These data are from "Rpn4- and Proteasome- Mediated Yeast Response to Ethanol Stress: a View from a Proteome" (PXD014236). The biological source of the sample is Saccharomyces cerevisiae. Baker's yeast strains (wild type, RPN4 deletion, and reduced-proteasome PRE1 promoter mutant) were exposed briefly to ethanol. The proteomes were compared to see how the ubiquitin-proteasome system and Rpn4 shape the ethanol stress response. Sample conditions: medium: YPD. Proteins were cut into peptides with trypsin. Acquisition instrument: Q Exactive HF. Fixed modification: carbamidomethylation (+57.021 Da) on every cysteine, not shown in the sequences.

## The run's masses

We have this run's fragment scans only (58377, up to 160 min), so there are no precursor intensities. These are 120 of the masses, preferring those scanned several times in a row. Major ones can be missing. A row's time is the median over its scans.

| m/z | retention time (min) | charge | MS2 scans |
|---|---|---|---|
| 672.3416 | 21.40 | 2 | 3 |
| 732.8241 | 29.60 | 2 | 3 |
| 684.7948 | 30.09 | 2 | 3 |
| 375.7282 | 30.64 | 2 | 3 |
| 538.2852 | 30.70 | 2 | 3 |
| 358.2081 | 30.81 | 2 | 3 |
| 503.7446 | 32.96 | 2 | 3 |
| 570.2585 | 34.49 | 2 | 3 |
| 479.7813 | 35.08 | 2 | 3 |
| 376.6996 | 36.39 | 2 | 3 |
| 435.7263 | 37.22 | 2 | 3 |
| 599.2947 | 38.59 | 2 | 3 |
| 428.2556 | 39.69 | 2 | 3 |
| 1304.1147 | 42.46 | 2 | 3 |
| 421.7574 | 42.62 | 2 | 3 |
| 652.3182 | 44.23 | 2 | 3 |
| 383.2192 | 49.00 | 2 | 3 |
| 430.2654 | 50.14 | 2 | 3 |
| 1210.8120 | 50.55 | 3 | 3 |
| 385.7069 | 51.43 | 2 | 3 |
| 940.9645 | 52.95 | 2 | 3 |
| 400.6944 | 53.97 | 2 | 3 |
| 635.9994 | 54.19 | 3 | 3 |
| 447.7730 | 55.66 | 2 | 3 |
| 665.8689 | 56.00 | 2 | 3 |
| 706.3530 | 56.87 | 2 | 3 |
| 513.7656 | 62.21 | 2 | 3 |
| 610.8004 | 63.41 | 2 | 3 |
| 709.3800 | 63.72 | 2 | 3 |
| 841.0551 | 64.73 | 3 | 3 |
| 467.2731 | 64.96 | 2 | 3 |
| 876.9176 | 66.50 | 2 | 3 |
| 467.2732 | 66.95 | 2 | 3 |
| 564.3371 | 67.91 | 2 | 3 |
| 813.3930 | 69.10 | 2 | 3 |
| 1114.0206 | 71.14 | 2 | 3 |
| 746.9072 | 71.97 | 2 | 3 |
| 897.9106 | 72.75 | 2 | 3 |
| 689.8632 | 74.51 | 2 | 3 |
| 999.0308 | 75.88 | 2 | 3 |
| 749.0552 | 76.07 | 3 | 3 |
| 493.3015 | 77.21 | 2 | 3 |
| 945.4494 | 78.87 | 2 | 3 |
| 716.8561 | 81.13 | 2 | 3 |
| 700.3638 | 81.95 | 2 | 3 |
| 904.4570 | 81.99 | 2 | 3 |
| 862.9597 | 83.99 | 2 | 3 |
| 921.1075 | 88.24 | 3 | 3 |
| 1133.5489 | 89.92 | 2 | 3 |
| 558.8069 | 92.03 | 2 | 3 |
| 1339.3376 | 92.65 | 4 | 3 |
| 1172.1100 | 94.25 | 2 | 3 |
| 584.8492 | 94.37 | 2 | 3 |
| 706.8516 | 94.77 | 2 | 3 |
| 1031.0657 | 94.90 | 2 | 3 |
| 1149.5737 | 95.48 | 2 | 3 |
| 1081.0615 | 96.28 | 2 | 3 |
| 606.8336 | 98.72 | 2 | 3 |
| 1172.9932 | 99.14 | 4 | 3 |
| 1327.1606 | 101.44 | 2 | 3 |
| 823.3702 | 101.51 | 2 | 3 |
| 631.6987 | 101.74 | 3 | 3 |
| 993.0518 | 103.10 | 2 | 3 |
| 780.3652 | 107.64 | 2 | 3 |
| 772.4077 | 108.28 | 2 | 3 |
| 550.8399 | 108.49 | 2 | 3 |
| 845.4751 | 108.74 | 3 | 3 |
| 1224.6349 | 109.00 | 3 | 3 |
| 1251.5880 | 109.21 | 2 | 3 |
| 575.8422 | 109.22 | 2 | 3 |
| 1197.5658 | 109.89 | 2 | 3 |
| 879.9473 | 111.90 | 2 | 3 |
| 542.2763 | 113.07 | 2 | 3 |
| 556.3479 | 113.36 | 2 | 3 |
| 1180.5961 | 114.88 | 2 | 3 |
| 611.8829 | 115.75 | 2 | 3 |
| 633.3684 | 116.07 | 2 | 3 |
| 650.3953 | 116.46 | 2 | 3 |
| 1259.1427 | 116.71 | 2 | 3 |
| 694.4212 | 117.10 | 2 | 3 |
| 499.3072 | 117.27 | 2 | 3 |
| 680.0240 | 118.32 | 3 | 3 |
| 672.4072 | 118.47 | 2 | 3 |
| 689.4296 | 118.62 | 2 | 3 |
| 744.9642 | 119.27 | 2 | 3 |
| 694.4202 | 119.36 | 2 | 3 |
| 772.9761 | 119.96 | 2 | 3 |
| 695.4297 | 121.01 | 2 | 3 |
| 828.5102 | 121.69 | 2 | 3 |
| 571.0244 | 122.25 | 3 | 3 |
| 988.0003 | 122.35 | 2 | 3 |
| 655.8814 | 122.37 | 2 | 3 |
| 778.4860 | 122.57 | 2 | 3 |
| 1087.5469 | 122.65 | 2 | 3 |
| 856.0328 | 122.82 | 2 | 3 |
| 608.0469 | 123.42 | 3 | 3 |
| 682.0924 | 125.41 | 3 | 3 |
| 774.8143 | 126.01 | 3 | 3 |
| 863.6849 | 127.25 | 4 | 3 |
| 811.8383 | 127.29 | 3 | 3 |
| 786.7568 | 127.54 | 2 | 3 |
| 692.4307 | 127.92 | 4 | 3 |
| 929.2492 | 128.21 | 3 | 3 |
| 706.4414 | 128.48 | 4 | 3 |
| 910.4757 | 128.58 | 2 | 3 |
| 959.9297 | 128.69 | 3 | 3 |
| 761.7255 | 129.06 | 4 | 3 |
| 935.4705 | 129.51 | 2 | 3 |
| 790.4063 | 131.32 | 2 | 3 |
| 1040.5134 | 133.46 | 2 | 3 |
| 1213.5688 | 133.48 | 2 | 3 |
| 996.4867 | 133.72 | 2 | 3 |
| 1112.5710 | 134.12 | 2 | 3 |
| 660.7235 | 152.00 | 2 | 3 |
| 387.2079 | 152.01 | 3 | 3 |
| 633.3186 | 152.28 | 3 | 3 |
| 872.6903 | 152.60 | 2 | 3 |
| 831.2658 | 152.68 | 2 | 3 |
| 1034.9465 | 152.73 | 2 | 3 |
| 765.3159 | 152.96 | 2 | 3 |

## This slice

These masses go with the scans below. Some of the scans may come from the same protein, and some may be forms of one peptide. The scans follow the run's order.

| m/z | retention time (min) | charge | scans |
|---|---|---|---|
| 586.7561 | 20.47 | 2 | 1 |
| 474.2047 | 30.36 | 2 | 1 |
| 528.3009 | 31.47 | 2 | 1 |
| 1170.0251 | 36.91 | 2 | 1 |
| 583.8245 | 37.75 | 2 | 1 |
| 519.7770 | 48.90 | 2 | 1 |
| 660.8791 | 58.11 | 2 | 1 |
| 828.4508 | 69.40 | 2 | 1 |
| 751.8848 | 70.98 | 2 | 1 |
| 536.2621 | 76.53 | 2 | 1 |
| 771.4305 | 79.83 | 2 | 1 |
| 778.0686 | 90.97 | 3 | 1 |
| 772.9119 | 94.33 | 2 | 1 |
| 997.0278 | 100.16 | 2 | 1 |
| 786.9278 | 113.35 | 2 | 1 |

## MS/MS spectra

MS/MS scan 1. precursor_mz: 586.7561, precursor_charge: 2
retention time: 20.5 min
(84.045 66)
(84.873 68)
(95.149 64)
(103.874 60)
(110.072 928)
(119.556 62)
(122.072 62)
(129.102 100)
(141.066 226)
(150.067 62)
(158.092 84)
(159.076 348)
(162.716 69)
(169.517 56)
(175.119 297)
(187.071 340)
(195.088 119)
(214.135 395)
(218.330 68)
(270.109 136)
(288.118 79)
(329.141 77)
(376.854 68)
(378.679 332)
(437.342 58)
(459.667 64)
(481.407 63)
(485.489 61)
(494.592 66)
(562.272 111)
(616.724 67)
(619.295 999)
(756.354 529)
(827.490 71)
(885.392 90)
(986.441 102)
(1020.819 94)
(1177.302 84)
First choice: GETEHGNWSR [confident, 99%]
From: Branched-chain-amino-acid aminotransferase, cytosolic (BAT2, P47176)
Fragment ions: 84.045 immonium E-H2O; 110.072 immonium H; 158.092 y1-NH3; 159.076 a2; 175.119 y1; 187.071 b2; 195.088 int. HG; 270.109 b3-H2O; 288.118 b3; 378.679 y6++; 562.272 y4; 619.295 y5; 756.354 y6; 885.392 y7; 986.441 y8

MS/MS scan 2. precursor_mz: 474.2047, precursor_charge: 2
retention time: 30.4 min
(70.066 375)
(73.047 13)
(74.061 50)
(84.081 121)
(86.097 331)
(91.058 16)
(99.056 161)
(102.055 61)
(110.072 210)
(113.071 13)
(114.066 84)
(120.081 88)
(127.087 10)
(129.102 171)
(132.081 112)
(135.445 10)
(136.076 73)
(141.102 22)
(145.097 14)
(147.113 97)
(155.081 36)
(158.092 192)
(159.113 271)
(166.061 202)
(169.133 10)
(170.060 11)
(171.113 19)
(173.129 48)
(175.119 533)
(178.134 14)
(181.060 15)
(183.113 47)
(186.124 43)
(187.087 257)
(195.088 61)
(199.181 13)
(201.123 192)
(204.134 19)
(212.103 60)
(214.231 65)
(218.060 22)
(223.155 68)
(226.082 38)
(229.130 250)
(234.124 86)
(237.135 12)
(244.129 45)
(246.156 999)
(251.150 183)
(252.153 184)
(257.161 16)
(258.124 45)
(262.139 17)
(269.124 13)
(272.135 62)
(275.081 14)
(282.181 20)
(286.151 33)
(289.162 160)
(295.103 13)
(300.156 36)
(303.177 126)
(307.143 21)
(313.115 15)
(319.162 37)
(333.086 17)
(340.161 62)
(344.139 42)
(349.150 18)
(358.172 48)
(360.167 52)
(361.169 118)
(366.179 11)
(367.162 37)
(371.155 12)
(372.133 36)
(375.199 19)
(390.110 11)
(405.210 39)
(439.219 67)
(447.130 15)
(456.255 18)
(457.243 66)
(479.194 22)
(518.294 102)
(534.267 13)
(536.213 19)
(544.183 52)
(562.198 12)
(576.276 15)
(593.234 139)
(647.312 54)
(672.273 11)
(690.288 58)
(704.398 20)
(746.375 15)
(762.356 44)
First choice: AWPGGCGDK [probable, 90%]
From: Branched-chain-amino-acid aminotransferase, cytosolic (BAT2, P47176)
Fragment ions: 70.066 immonium P; 84.081 immonium K-NH3; 129.102 y1-H2O; 147.113 y1; 244.129 y2-H2O; 258.124 b2; 262.139 y2; 319.162 y3; 479.194 y4; 536.213 y5; 593.234 y6; 672.273 y7-H2O; 690.288 y7

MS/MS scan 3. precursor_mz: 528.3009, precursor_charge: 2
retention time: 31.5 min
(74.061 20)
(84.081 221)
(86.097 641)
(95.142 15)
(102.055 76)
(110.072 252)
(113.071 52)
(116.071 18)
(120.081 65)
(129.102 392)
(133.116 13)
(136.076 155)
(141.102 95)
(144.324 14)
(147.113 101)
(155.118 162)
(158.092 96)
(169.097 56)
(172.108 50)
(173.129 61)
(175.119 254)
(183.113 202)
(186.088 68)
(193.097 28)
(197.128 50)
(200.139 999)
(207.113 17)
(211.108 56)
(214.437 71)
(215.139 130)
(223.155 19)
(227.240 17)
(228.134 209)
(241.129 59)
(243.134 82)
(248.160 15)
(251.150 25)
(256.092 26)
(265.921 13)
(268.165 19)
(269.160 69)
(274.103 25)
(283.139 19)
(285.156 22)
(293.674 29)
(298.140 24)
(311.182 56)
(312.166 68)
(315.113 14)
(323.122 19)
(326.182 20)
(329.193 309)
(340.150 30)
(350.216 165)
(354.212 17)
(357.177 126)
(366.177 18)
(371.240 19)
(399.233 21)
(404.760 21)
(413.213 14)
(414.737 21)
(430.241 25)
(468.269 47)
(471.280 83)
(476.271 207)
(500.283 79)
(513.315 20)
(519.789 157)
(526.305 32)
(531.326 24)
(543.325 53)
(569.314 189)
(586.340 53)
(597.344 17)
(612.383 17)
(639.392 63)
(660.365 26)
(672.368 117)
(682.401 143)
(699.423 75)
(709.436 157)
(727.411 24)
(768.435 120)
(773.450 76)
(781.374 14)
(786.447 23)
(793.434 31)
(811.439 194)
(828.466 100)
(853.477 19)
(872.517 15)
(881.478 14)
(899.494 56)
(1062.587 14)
First choice: LNAQAALQAR [likely, 80%]
From: Succinate--CoA ligase [ADP-forming] subunit beta, mitochondrial (LSC2, P53312), if the peptide is right
Fragment ions: 86.097 immonium L/I; 158.092 y1-NH3; 175.119 y1; 200.139 a2; 211.108 b2-NH3; 228.134 b2; 414.737 y8++; 519.789 p-NH3++; 811.439 y8-NH3; 828.466 y8; 881.478 b9

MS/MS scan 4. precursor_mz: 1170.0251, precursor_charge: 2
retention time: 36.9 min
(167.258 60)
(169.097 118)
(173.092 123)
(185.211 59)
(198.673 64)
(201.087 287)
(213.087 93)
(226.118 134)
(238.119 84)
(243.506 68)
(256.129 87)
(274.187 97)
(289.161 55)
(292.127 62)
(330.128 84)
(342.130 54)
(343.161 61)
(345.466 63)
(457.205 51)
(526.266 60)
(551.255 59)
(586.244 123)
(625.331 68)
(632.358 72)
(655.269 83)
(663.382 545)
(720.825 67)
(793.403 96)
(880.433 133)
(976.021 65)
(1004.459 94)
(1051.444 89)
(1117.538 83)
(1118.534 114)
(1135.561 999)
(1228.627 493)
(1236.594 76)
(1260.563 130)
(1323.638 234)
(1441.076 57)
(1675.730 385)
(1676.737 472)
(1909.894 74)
First choice: AEETPASSNESTPSASSSSSANKL [probable, 90%]
From: Suppressor protein SRP40 (SRP40, P32583)
Fragment ions: 173.092 a2; 201.087 b2; 238.119 int. PAS-H2O; 256.129 int. PAS; 330.128 b3; 343.161 int. PASS; 457.205 int. PASSN; 586.244 int. PASSNE; 793.403 y8; 880.433 y9; 1117.538 y12-H2O; 1118.534 y12-NH3; 1135.561 y12; 1236.594 y13; 1323.638 y14

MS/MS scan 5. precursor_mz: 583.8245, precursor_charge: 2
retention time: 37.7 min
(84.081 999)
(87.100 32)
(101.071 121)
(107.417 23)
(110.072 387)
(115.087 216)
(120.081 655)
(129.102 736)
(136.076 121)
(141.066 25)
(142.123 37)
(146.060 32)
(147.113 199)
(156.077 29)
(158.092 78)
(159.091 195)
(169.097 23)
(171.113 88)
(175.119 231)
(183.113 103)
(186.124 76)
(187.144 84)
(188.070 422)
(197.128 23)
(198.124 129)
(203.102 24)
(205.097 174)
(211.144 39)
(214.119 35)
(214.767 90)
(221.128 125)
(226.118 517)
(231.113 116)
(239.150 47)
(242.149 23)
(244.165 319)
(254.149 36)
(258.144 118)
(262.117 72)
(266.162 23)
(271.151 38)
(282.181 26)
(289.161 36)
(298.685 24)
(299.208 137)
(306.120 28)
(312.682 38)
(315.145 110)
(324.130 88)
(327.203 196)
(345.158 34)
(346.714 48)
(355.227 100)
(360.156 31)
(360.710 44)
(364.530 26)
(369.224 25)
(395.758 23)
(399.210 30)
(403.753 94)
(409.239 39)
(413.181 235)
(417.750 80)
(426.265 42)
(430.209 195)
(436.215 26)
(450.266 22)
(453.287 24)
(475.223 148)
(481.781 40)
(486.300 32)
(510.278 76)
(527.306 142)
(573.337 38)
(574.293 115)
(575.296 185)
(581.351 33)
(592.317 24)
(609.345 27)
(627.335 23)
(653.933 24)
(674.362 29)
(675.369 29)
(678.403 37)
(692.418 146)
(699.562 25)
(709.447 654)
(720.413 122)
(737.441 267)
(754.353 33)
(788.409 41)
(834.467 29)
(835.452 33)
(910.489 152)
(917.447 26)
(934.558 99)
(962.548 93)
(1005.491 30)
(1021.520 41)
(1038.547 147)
First choice: KQNRPLPQW [confident, 99%]
From: Large ribosomal subunit protein eL39 (RPL39, P04650)
Fragment ions: 84.081 immonium K-NH3; 101.071 immonium Q; 159.091 immonium W; 205.097 y1; 239.150 b2-H2O; 312.682 b5++; 315.145 y2-H2O; 360.710 b6-NH3++; 369.224 b6++; 409.239 b7-NH3++; 413.181 y3-NH3; 417.750 b7++; 430.209 y3; 481.781 b8++; 510.278 b4-NH3; 527.306 b4; 709.447 a6; 720.413 b6-NH3; 737.441 b6; 910.489 y7; 934.558 a8; 962.548 b8; 1021.520 y8-NH3; 1038.547 y8

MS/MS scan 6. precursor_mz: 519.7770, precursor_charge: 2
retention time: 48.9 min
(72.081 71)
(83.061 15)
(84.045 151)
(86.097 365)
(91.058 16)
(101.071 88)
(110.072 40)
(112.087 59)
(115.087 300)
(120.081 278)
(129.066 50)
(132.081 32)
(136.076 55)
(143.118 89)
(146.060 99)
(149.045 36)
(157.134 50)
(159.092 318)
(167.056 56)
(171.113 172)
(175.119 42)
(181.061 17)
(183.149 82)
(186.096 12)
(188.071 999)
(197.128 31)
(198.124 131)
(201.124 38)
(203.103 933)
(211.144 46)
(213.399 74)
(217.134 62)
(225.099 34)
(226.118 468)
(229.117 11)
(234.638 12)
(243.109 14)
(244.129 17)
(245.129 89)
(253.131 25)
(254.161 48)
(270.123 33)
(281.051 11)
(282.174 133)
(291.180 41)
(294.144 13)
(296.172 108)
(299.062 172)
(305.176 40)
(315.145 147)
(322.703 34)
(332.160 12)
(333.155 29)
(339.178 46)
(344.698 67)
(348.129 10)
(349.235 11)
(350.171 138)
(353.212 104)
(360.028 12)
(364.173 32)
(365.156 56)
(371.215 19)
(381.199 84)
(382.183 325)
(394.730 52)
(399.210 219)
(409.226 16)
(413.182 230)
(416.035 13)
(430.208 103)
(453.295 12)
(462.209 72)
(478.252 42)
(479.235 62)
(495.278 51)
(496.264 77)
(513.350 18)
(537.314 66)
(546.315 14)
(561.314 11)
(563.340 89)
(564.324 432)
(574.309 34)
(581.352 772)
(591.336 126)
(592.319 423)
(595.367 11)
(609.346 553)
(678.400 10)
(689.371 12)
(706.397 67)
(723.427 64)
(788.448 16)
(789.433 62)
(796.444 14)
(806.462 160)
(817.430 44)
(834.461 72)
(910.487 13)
Compared with scan 5, the neutral mass is about 128.09 Da lighter. Recurring here: that scan's y3 and y7. Moved by the same mass, divided by the ion's charge: that scan's b4 to 399.210 (b3 here), b6 to 609.346 (b5 here), b6++ to 305.176 (b5++ here), b8 to 834.461 (b7 here).
First choice: QNRPLPQW [confident, 99%]
From: Large ribosomal subunit protein eL39 (RPL39, P04650)
Fragment ions: 84.045 immonium Q-NH3; 86.097 immonium L/I; 101.071 a1; 112.087 immonium R-NH3; 159.092 immonium W; 225.099 b2-H2O; 243.109 b2; 296.172 b5-H2O++; 305.176 b5++; 315.145 y2-H2O; 333.155 y2; 344.698 b6-H2O++; 371.215 a3; 381.199 b3-H2O; 382.183 b3-NH3; 399.210 b3; 413.182 y3-NH3; 430.208 y3; 478.252 b4-H2O; 479.235 b4-NH3; 496.264 b4; 581.352 a5; 591.336 b5-H2O; 592.319 b5-NH3; 609.346 b5; 678.400 a6; 689.371 b6-NH3; 706.397 b6; 796.444 y6; 806.462 a7; 817.430 b7-NH3; 834.461 b7; 910.487 y7

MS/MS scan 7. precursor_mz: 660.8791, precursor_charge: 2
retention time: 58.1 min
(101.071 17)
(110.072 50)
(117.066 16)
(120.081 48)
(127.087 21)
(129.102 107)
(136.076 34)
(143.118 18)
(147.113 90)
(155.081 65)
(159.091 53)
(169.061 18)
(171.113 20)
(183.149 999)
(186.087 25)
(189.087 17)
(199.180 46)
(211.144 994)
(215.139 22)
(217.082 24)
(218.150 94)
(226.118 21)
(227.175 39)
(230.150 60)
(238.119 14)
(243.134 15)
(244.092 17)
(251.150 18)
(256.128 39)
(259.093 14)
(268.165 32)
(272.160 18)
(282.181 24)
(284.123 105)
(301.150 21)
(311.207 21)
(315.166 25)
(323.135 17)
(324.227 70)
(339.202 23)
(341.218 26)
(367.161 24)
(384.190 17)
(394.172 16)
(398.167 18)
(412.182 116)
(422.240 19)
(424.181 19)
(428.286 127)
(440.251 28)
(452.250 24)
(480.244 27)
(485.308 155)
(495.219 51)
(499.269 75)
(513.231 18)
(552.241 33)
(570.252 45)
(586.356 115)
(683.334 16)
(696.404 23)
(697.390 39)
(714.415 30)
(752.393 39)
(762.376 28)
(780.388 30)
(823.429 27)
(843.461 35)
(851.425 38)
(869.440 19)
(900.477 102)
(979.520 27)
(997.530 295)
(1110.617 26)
First choice: PLLPGEQTGPLAK [confident, 99%]
From: Branched-chain-amino-acid aminotransferase, cytosolic (BAT2, P47176)
Fragment ions: 101.071 immonium Q; 127.087 int. PG-CO; 129.102 y1-H2O; 147.113 y1; 155.081 int. PG; 183.149 a2; 199.180 int. LL-CO; 211.144 b2; 218.150 y2; 227.175 int. LL; 238.119 int. TGP-H2O; 256.128 int. TGP; 268.165 int. LPG; 282.181 int. PLA; 284.123 int. PGE; 324.227 b3; 339.202 int. GPLA; 384.190 int. QTGP; 412.182 int. PGEQ; 428.286 y4; 485.308 y5; 499.269 y10++; 513.231 int. PGEQT; 570.252 int. PGEQTG; 586.356 y6; 696.404 y7-H2O; 697.390 y7-NH3; 714.415 y7; 843.461 y8; 900.477 y9; 979.520 y10-H2O; 997.530 y10; 1110.617 y11

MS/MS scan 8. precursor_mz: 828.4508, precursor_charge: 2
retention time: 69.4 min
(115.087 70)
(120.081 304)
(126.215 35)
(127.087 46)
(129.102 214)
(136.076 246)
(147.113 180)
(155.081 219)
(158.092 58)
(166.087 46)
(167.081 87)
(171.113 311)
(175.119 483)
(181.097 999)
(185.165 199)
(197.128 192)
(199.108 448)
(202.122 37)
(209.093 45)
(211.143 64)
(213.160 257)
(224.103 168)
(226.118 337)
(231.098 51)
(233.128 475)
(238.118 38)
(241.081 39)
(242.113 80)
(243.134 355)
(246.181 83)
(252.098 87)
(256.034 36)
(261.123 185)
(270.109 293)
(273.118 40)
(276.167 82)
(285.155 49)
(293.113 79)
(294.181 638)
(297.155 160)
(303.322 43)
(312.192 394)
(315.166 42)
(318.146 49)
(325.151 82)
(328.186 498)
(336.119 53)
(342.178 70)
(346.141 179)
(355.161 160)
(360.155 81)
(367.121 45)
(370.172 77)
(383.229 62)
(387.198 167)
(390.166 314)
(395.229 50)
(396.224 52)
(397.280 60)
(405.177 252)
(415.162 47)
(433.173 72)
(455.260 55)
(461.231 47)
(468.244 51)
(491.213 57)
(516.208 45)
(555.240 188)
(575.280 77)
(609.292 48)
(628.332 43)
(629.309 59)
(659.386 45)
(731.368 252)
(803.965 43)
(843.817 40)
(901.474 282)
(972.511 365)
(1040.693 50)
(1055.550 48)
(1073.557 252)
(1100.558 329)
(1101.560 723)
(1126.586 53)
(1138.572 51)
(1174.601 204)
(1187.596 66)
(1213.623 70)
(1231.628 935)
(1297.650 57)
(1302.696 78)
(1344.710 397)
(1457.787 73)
First choice: PTLIGTTAGLGVSTPDR [confident, 99%]
From: Branched-chain-amino-acid aminotransferase, cytosolic (BAT2, P47176)
Fragment ions: 158.092 y1-NH3; 171.113 a2; 175.119 y1; 181.097 b2-H2O; 199.108 b2; 273.118 y2-NH3; 294.181 b3-H2O; 312.192 b3; 370.172 y3-NH3; 387.198 y3; 575.280 y5; 731.368 y7; 901.474 y9; 972.511 y10; 1055.550 y11-H2O; 1073.557 y11; 1174.601 y12; 1213.623 y13-H2O; 1231.628 y13; 1344.710 y14; 1457.787 y15

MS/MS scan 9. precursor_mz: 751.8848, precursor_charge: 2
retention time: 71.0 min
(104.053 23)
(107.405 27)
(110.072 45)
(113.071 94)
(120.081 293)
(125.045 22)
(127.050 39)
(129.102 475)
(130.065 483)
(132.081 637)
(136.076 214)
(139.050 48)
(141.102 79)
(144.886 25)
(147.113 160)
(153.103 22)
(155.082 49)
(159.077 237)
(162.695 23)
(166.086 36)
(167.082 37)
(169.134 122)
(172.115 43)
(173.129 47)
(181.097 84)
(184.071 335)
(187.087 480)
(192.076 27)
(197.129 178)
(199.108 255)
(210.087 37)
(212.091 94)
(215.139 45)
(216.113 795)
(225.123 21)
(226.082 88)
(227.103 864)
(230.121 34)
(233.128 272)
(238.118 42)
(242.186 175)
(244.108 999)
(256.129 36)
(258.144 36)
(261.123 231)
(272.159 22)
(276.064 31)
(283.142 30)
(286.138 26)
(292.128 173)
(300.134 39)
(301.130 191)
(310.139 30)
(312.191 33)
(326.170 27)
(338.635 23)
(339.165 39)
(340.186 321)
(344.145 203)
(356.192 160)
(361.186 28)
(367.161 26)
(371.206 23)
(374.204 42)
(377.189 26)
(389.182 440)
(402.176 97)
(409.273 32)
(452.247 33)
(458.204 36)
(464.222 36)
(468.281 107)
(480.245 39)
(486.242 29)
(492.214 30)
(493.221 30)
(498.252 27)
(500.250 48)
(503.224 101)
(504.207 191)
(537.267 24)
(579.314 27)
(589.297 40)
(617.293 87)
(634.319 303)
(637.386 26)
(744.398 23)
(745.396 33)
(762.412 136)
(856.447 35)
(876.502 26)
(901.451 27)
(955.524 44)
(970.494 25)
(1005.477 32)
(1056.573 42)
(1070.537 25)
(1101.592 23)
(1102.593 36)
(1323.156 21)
First choice: GWGTPEIKPYQNL [confident, 99%]
From: Branched-chain-amino-acid aminotransferase, cytosolic (BAT2, P47176)
Fragment ions: 136.076 immonium Y; 216.113 a2; 238.118 int. GTP-H2O; 244.108 b2; 256.129 int. GTP; 301.130 b3; 340.186 int. PEI; 356.192 y3-H2O; 374.204 y3; 389.182 int. PYQ; 402.176 b4; 468.281 int. PEIK; 503.224 int. PYQN; 537.267 y4; 617.293 y5-NH3; 634.319 y5; 762.412 y6; 1101.592 y9

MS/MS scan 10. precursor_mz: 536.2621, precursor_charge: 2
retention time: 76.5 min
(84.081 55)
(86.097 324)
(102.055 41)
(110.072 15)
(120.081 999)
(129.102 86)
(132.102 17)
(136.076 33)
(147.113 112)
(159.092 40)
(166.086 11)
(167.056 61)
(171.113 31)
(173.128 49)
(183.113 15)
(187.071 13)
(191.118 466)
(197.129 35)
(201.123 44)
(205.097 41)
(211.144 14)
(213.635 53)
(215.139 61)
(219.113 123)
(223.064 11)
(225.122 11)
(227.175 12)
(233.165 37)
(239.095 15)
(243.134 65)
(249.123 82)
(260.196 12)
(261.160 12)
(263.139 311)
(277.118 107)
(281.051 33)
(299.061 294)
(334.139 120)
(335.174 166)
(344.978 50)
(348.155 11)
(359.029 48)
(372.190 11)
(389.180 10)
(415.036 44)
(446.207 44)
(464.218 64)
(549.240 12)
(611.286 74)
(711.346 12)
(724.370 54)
First choice: AFELFEGMK [confident, 99%]
From: Branched-chain-amino-acid aminotransferase, cytosolic (BAT2, P47176)
Fragment ions: 84.081 immonium K-NH3; 86.097 immonium L/I; 102.055 immonium E; 120.081 immonium F; 129.102 y1-H2O; 147.113 y1; 187.071 int. EG; 191.118 a2; 215.139 int. EL-CO; 219.113 b2; 225.122 int. EL-H2O; 233.165 int. LF-CO; 243.134 int. EL; 249.123 int. FE-CO; 261.160 int. LF; 277.118 int. FE; 334.139 int. FEG; 335.174 y3; 348.155 b3; 446.207 y4-H2O; 464.218 y4; 611.286 y5; 724.370 y6

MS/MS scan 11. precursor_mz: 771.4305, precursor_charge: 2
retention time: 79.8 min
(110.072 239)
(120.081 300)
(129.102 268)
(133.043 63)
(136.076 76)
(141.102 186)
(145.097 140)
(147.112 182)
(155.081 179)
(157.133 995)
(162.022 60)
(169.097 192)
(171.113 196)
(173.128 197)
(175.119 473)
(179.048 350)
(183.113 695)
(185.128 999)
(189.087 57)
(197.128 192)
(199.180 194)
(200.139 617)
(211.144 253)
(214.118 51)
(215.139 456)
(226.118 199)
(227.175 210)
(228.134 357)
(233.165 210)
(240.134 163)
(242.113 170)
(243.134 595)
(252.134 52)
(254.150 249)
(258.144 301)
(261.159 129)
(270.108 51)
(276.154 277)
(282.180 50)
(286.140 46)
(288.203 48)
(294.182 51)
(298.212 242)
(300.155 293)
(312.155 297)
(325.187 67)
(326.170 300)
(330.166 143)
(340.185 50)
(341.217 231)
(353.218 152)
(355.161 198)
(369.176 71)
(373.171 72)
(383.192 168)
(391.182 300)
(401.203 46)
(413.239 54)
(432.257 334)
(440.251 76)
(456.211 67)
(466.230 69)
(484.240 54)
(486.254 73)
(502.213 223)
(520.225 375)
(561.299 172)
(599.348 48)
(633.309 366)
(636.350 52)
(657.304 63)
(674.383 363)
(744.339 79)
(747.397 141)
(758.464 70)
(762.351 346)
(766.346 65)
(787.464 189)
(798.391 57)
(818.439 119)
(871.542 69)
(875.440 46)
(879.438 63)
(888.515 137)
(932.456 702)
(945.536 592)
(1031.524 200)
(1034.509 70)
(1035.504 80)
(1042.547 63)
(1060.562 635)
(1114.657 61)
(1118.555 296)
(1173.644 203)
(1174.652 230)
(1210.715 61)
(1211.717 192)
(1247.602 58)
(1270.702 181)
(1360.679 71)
First choice: VTAPLDGTILEGVTR [confident, 99%]
From: Branched-chain-amino-acid aminotransferase, cytosolic (BAT2, P47176) (or a close relative)
Fragment ions: 173.128 a2; 175.119 y1; 183.113 b2-H2O; 240.134 int. GVT-H2O; 254.150 b3-H2O; 258.144 int. GVT; 282.180 int. APL; 286.140 int. LDG; 300.155 int. LEG; 326.170 int. PLD; 383.192 int. PLDG; 413.239 int. ILEG; 432.257 y4; 484.240 int. PLDGT; 561.299 y5; 674.383 y6; 787.464 y7; 888.515 y8; 945.536 y9; 1042.547 y10-H2O; 1060.562 y10; 1173.644 y11; 1174.652 y11 isotope; 1270.702 y12

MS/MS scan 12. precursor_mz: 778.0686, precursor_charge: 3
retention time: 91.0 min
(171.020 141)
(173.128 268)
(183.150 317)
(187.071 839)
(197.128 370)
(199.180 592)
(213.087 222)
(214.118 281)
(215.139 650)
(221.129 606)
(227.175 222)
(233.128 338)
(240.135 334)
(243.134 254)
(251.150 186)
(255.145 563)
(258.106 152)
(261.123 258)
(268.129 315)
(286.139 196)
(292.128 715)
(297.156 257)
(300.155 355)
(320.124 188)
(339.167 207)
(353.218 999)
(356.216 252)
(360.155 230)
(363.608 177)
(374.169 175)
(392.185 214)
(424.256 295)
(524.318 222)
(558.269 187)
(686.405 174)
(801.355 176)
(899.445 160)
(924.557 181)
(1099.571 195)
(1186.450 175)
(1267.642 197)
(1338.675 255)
First choice: none found

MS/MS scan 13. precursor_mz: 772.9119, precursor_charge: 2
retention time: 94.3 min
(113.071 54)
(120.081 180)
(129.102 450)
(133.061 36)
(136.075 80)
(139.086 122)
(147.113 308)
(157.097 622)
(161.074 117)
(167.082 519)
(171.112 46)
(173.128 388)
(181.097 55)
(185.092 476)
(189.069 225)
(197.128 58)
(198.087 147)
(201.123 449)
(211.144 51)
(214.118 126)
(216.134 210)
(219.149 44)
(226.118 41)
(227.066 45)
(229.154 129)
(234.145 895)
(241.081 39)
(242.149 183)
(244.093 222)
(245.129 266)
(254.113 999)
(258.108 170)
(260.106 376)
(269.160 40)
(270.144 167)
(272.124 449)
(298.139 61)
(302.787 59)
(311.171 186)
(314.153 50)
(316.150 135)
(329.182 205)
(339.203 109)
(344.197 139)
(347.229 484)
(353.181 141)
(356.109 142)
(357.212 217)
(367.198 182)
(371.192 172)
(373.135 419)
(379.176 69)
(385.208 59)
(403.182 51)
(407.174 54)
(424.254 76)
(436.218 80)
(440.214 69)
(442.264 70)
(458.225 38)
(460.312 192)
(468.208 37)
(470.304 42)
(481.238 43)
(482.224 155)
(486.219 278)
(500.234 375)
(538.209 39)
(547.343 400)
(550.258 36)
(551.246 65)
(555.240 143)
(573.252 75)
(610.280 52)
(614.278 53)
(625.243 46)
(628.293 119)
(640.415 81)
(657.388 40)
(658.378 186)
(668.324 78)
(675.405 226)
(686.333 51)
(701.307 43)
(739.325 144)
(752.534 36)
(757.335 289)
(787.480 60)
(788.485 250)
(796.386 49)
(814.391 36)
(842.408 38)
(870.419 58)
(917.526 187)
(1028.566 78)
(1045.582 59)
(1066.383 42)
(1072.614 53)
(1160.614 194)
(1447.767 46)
First choice: PSSLDQEIQSLLSK [confident, 99%]
From: Glutathione peroxidase-like peroxiredoxin 2 (GPX2, P38143)
Fragment ions: 129.102 y1-H2O; 147.113 y1; 157.097 a2; 167.082 b2-H2O; 173.128 int. SL-CO; 185.092 b2; 201.123 int. SL; 216.134 y2-H2O; 234.145 y2; 242.149 int. IQ; 244.093 int. DQ; 254.113 b3-H2O; 258.108 int. QE; 272.124 b3; 298.139 int. SLD-H2O; 311.171 int. IQS-H2O; 316.150 int. SLD; 329.182 int. IQS; 347.229 y3; 353.181 int. QEI-H2O; 357.212 a4; 367.198 b4-H2O; 371.192 int. QEI; 373.135 int. DQE; 385.208 b4; 403.182 int. SSLD; 442.264 int. IQSL; 458.225 int. EIQS; 460.312 y4; 482.224 b5-H2O; 486.219 int. LDQE; 500.234 b5; 547.343 y5; 610.280 b6-H2O; 628.293 b6; 657.388 y6-H2O; 658.378 y6-NH3; 675.405 y6; 739.325 b7-H2O; 757.335 b7; 788.485 y7; 870.419 b8; 917.526 y8; 1028.566 y9-NH3; 1045.582 y9; 1160.614 y10; 1447.767 y13

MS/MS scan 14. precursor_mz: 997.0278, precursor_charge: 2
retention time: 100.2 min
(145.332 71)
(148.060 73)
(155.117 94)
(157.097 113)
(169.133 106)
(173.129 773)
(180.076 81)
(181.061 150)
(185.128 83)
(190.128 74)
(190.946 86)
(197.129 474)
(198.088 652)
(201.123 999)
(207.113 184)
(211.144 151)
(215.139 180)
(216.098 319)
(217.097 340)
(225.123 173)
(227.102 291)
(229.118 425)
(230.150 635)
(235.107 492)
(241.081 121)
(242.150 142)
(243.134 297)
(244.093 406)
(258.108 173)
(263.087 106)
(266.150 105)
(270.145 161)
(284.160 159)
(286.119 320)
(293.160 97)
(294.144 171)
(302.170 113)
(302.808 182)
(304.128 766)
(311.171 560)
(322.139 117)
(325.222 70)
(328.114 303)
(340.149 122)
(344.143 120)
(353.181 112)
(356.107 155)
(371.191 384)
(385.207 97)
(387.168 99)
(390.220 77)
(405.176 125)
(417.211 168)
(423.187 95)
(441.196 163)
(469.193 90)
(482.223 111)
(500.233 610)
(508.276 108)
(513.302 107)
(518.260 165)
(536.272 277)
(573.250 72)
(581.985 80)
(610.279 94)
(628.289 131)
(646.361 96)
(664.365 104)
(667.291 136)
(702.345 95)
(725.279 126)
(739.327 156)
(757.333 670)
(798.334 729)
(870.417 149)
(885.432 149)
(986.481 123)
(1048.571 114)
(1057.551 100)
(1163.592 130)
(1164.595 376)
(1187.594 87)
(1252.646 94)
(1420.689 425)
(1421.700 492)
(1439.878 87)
First choice: FSSLTKPSSLDQEIQSLL [probable, 90%]
From: Glutathione peroxidase-like peroxiredoxin 2 (GPX2, P38143)
Fragment ions: 207.113 a2; 217.097 b2-H2O; 235.107 b2; 294.144 a3; 304.128 b3-H2O; 322.139 b3; 417.211 b4-H2O; 508.276 a5; 518.260 b5-H2O; 536.272 b5; 646.361 b6-H2O; 664.365 b6; 702.345 b13-NH3++; 1048.571 b10; 1163.592 b11; 1420.689 b13; 1421.700 b13 isotope

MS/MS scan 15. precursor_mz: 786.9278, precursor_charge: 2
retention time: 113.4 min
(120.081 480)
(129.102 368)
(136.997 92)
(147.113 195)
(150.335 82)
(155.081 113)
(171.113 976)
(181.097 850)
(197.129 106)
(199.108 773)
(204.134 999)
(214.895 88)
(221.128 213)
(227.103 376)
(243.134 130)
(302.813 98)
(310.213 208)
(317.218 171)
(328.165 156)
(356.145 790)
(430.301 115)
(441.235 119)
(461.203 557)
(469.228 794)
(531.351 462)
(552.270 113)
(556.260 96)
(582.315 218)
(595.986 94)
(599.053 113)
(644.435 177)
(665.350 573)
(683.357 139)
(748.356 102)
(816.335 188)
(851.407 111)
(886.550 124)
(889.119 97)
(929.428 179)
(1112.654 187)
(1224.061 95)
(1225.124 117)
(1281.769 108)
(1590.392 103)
First choice: PTFDPEELITLIGK [confident, 99%]
From: Branched-chain-amino-acid aminotransferase, cytosolic (BAT2, P47176)
Fragment ions: 120.081 immonium F; 129.102 y1-H2O; 147.113 y1; 171.113 a2; 181.097 b2-H2O; 199.108 b2; 204.134 y2; 227.103 int. PE; 243.134 int. EL; 317.218 y3; 328.165 b3-H2O; 356.145 int. PEE; 430.301 y4; 461.203 b4; 469.228 int. PEEL; 531.351 y5; 582.315 int. PEELI; 644.435 y6; 683.357 int. PEELIT; 816.335 b7; 929.428 b8; 1112.654 y10

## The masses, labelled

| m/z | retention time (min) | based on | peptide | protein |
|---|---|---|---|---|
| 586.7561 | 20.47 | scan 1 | GETEHGNWSR | BAT2 |
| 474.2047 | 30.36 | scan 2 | AWPGGCGDK | BAT2 |
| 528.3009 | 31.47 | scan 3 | LNAQAALQAR (uncertain) | LSC2, if the peptide is right |
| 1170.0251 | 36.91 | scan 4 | AEETPASSNESTPSASSSSSANKL | SRP40 |
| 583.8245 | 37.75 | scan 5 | KQNRPLPQW | RPL39 |
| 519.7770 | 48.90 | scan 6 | QNRPLPQW | RPL39 |
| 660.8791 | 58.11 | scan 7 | PLLPGEQTGPLAK | BAT2 |
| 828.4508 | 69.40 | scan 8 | PTLIGTTAGLGVSTPDR | BAT2 |
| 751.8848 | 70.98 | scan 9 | GWGTPEIKPYQNL | BAT2 |
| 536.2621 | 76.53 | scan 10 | AFELFEGMK | BAT2 |
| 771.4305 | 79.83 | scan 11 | VTAPLDGTILEGVTR | BAT2 (or a close relative) |
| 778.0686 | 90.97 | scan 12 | not assigned | - |
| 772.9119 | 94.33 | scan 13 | PSSLDQEIQSLLSK | GPX2 |
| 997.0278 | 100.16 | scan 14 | FSSLTKPSSLDQEIQSLL | GPX2 |
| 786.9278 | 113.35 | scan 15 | PTFDPEELITLIGK | BAT2 |

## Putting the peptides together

- Scans 1, 2, 7, 8, 9, 10, 11 and 15: 8 peptides of Branched-chain-amino-acid aminotransferase, cytosolic (BAT2, P47176). These scans cover residues 48-60, 72-80, 111-124, 145-161, 193-201, 258-272, 337-349 and 361-370 of its 376 residues. 1 of the peptides could also come from a close relative.
- Scans 5 and 6: 2 peptides of Large ribosomal subunit protein eL39 (RPL39, P04650). These scans cover residues 18-26 of its 51 residues.
- Scans 13 and 14: 2 peptides of Glutathione peroxidase-like peroxiredoxin 2 (GPX2, P38143). These scans cover residues 143-162 of its 162 residues.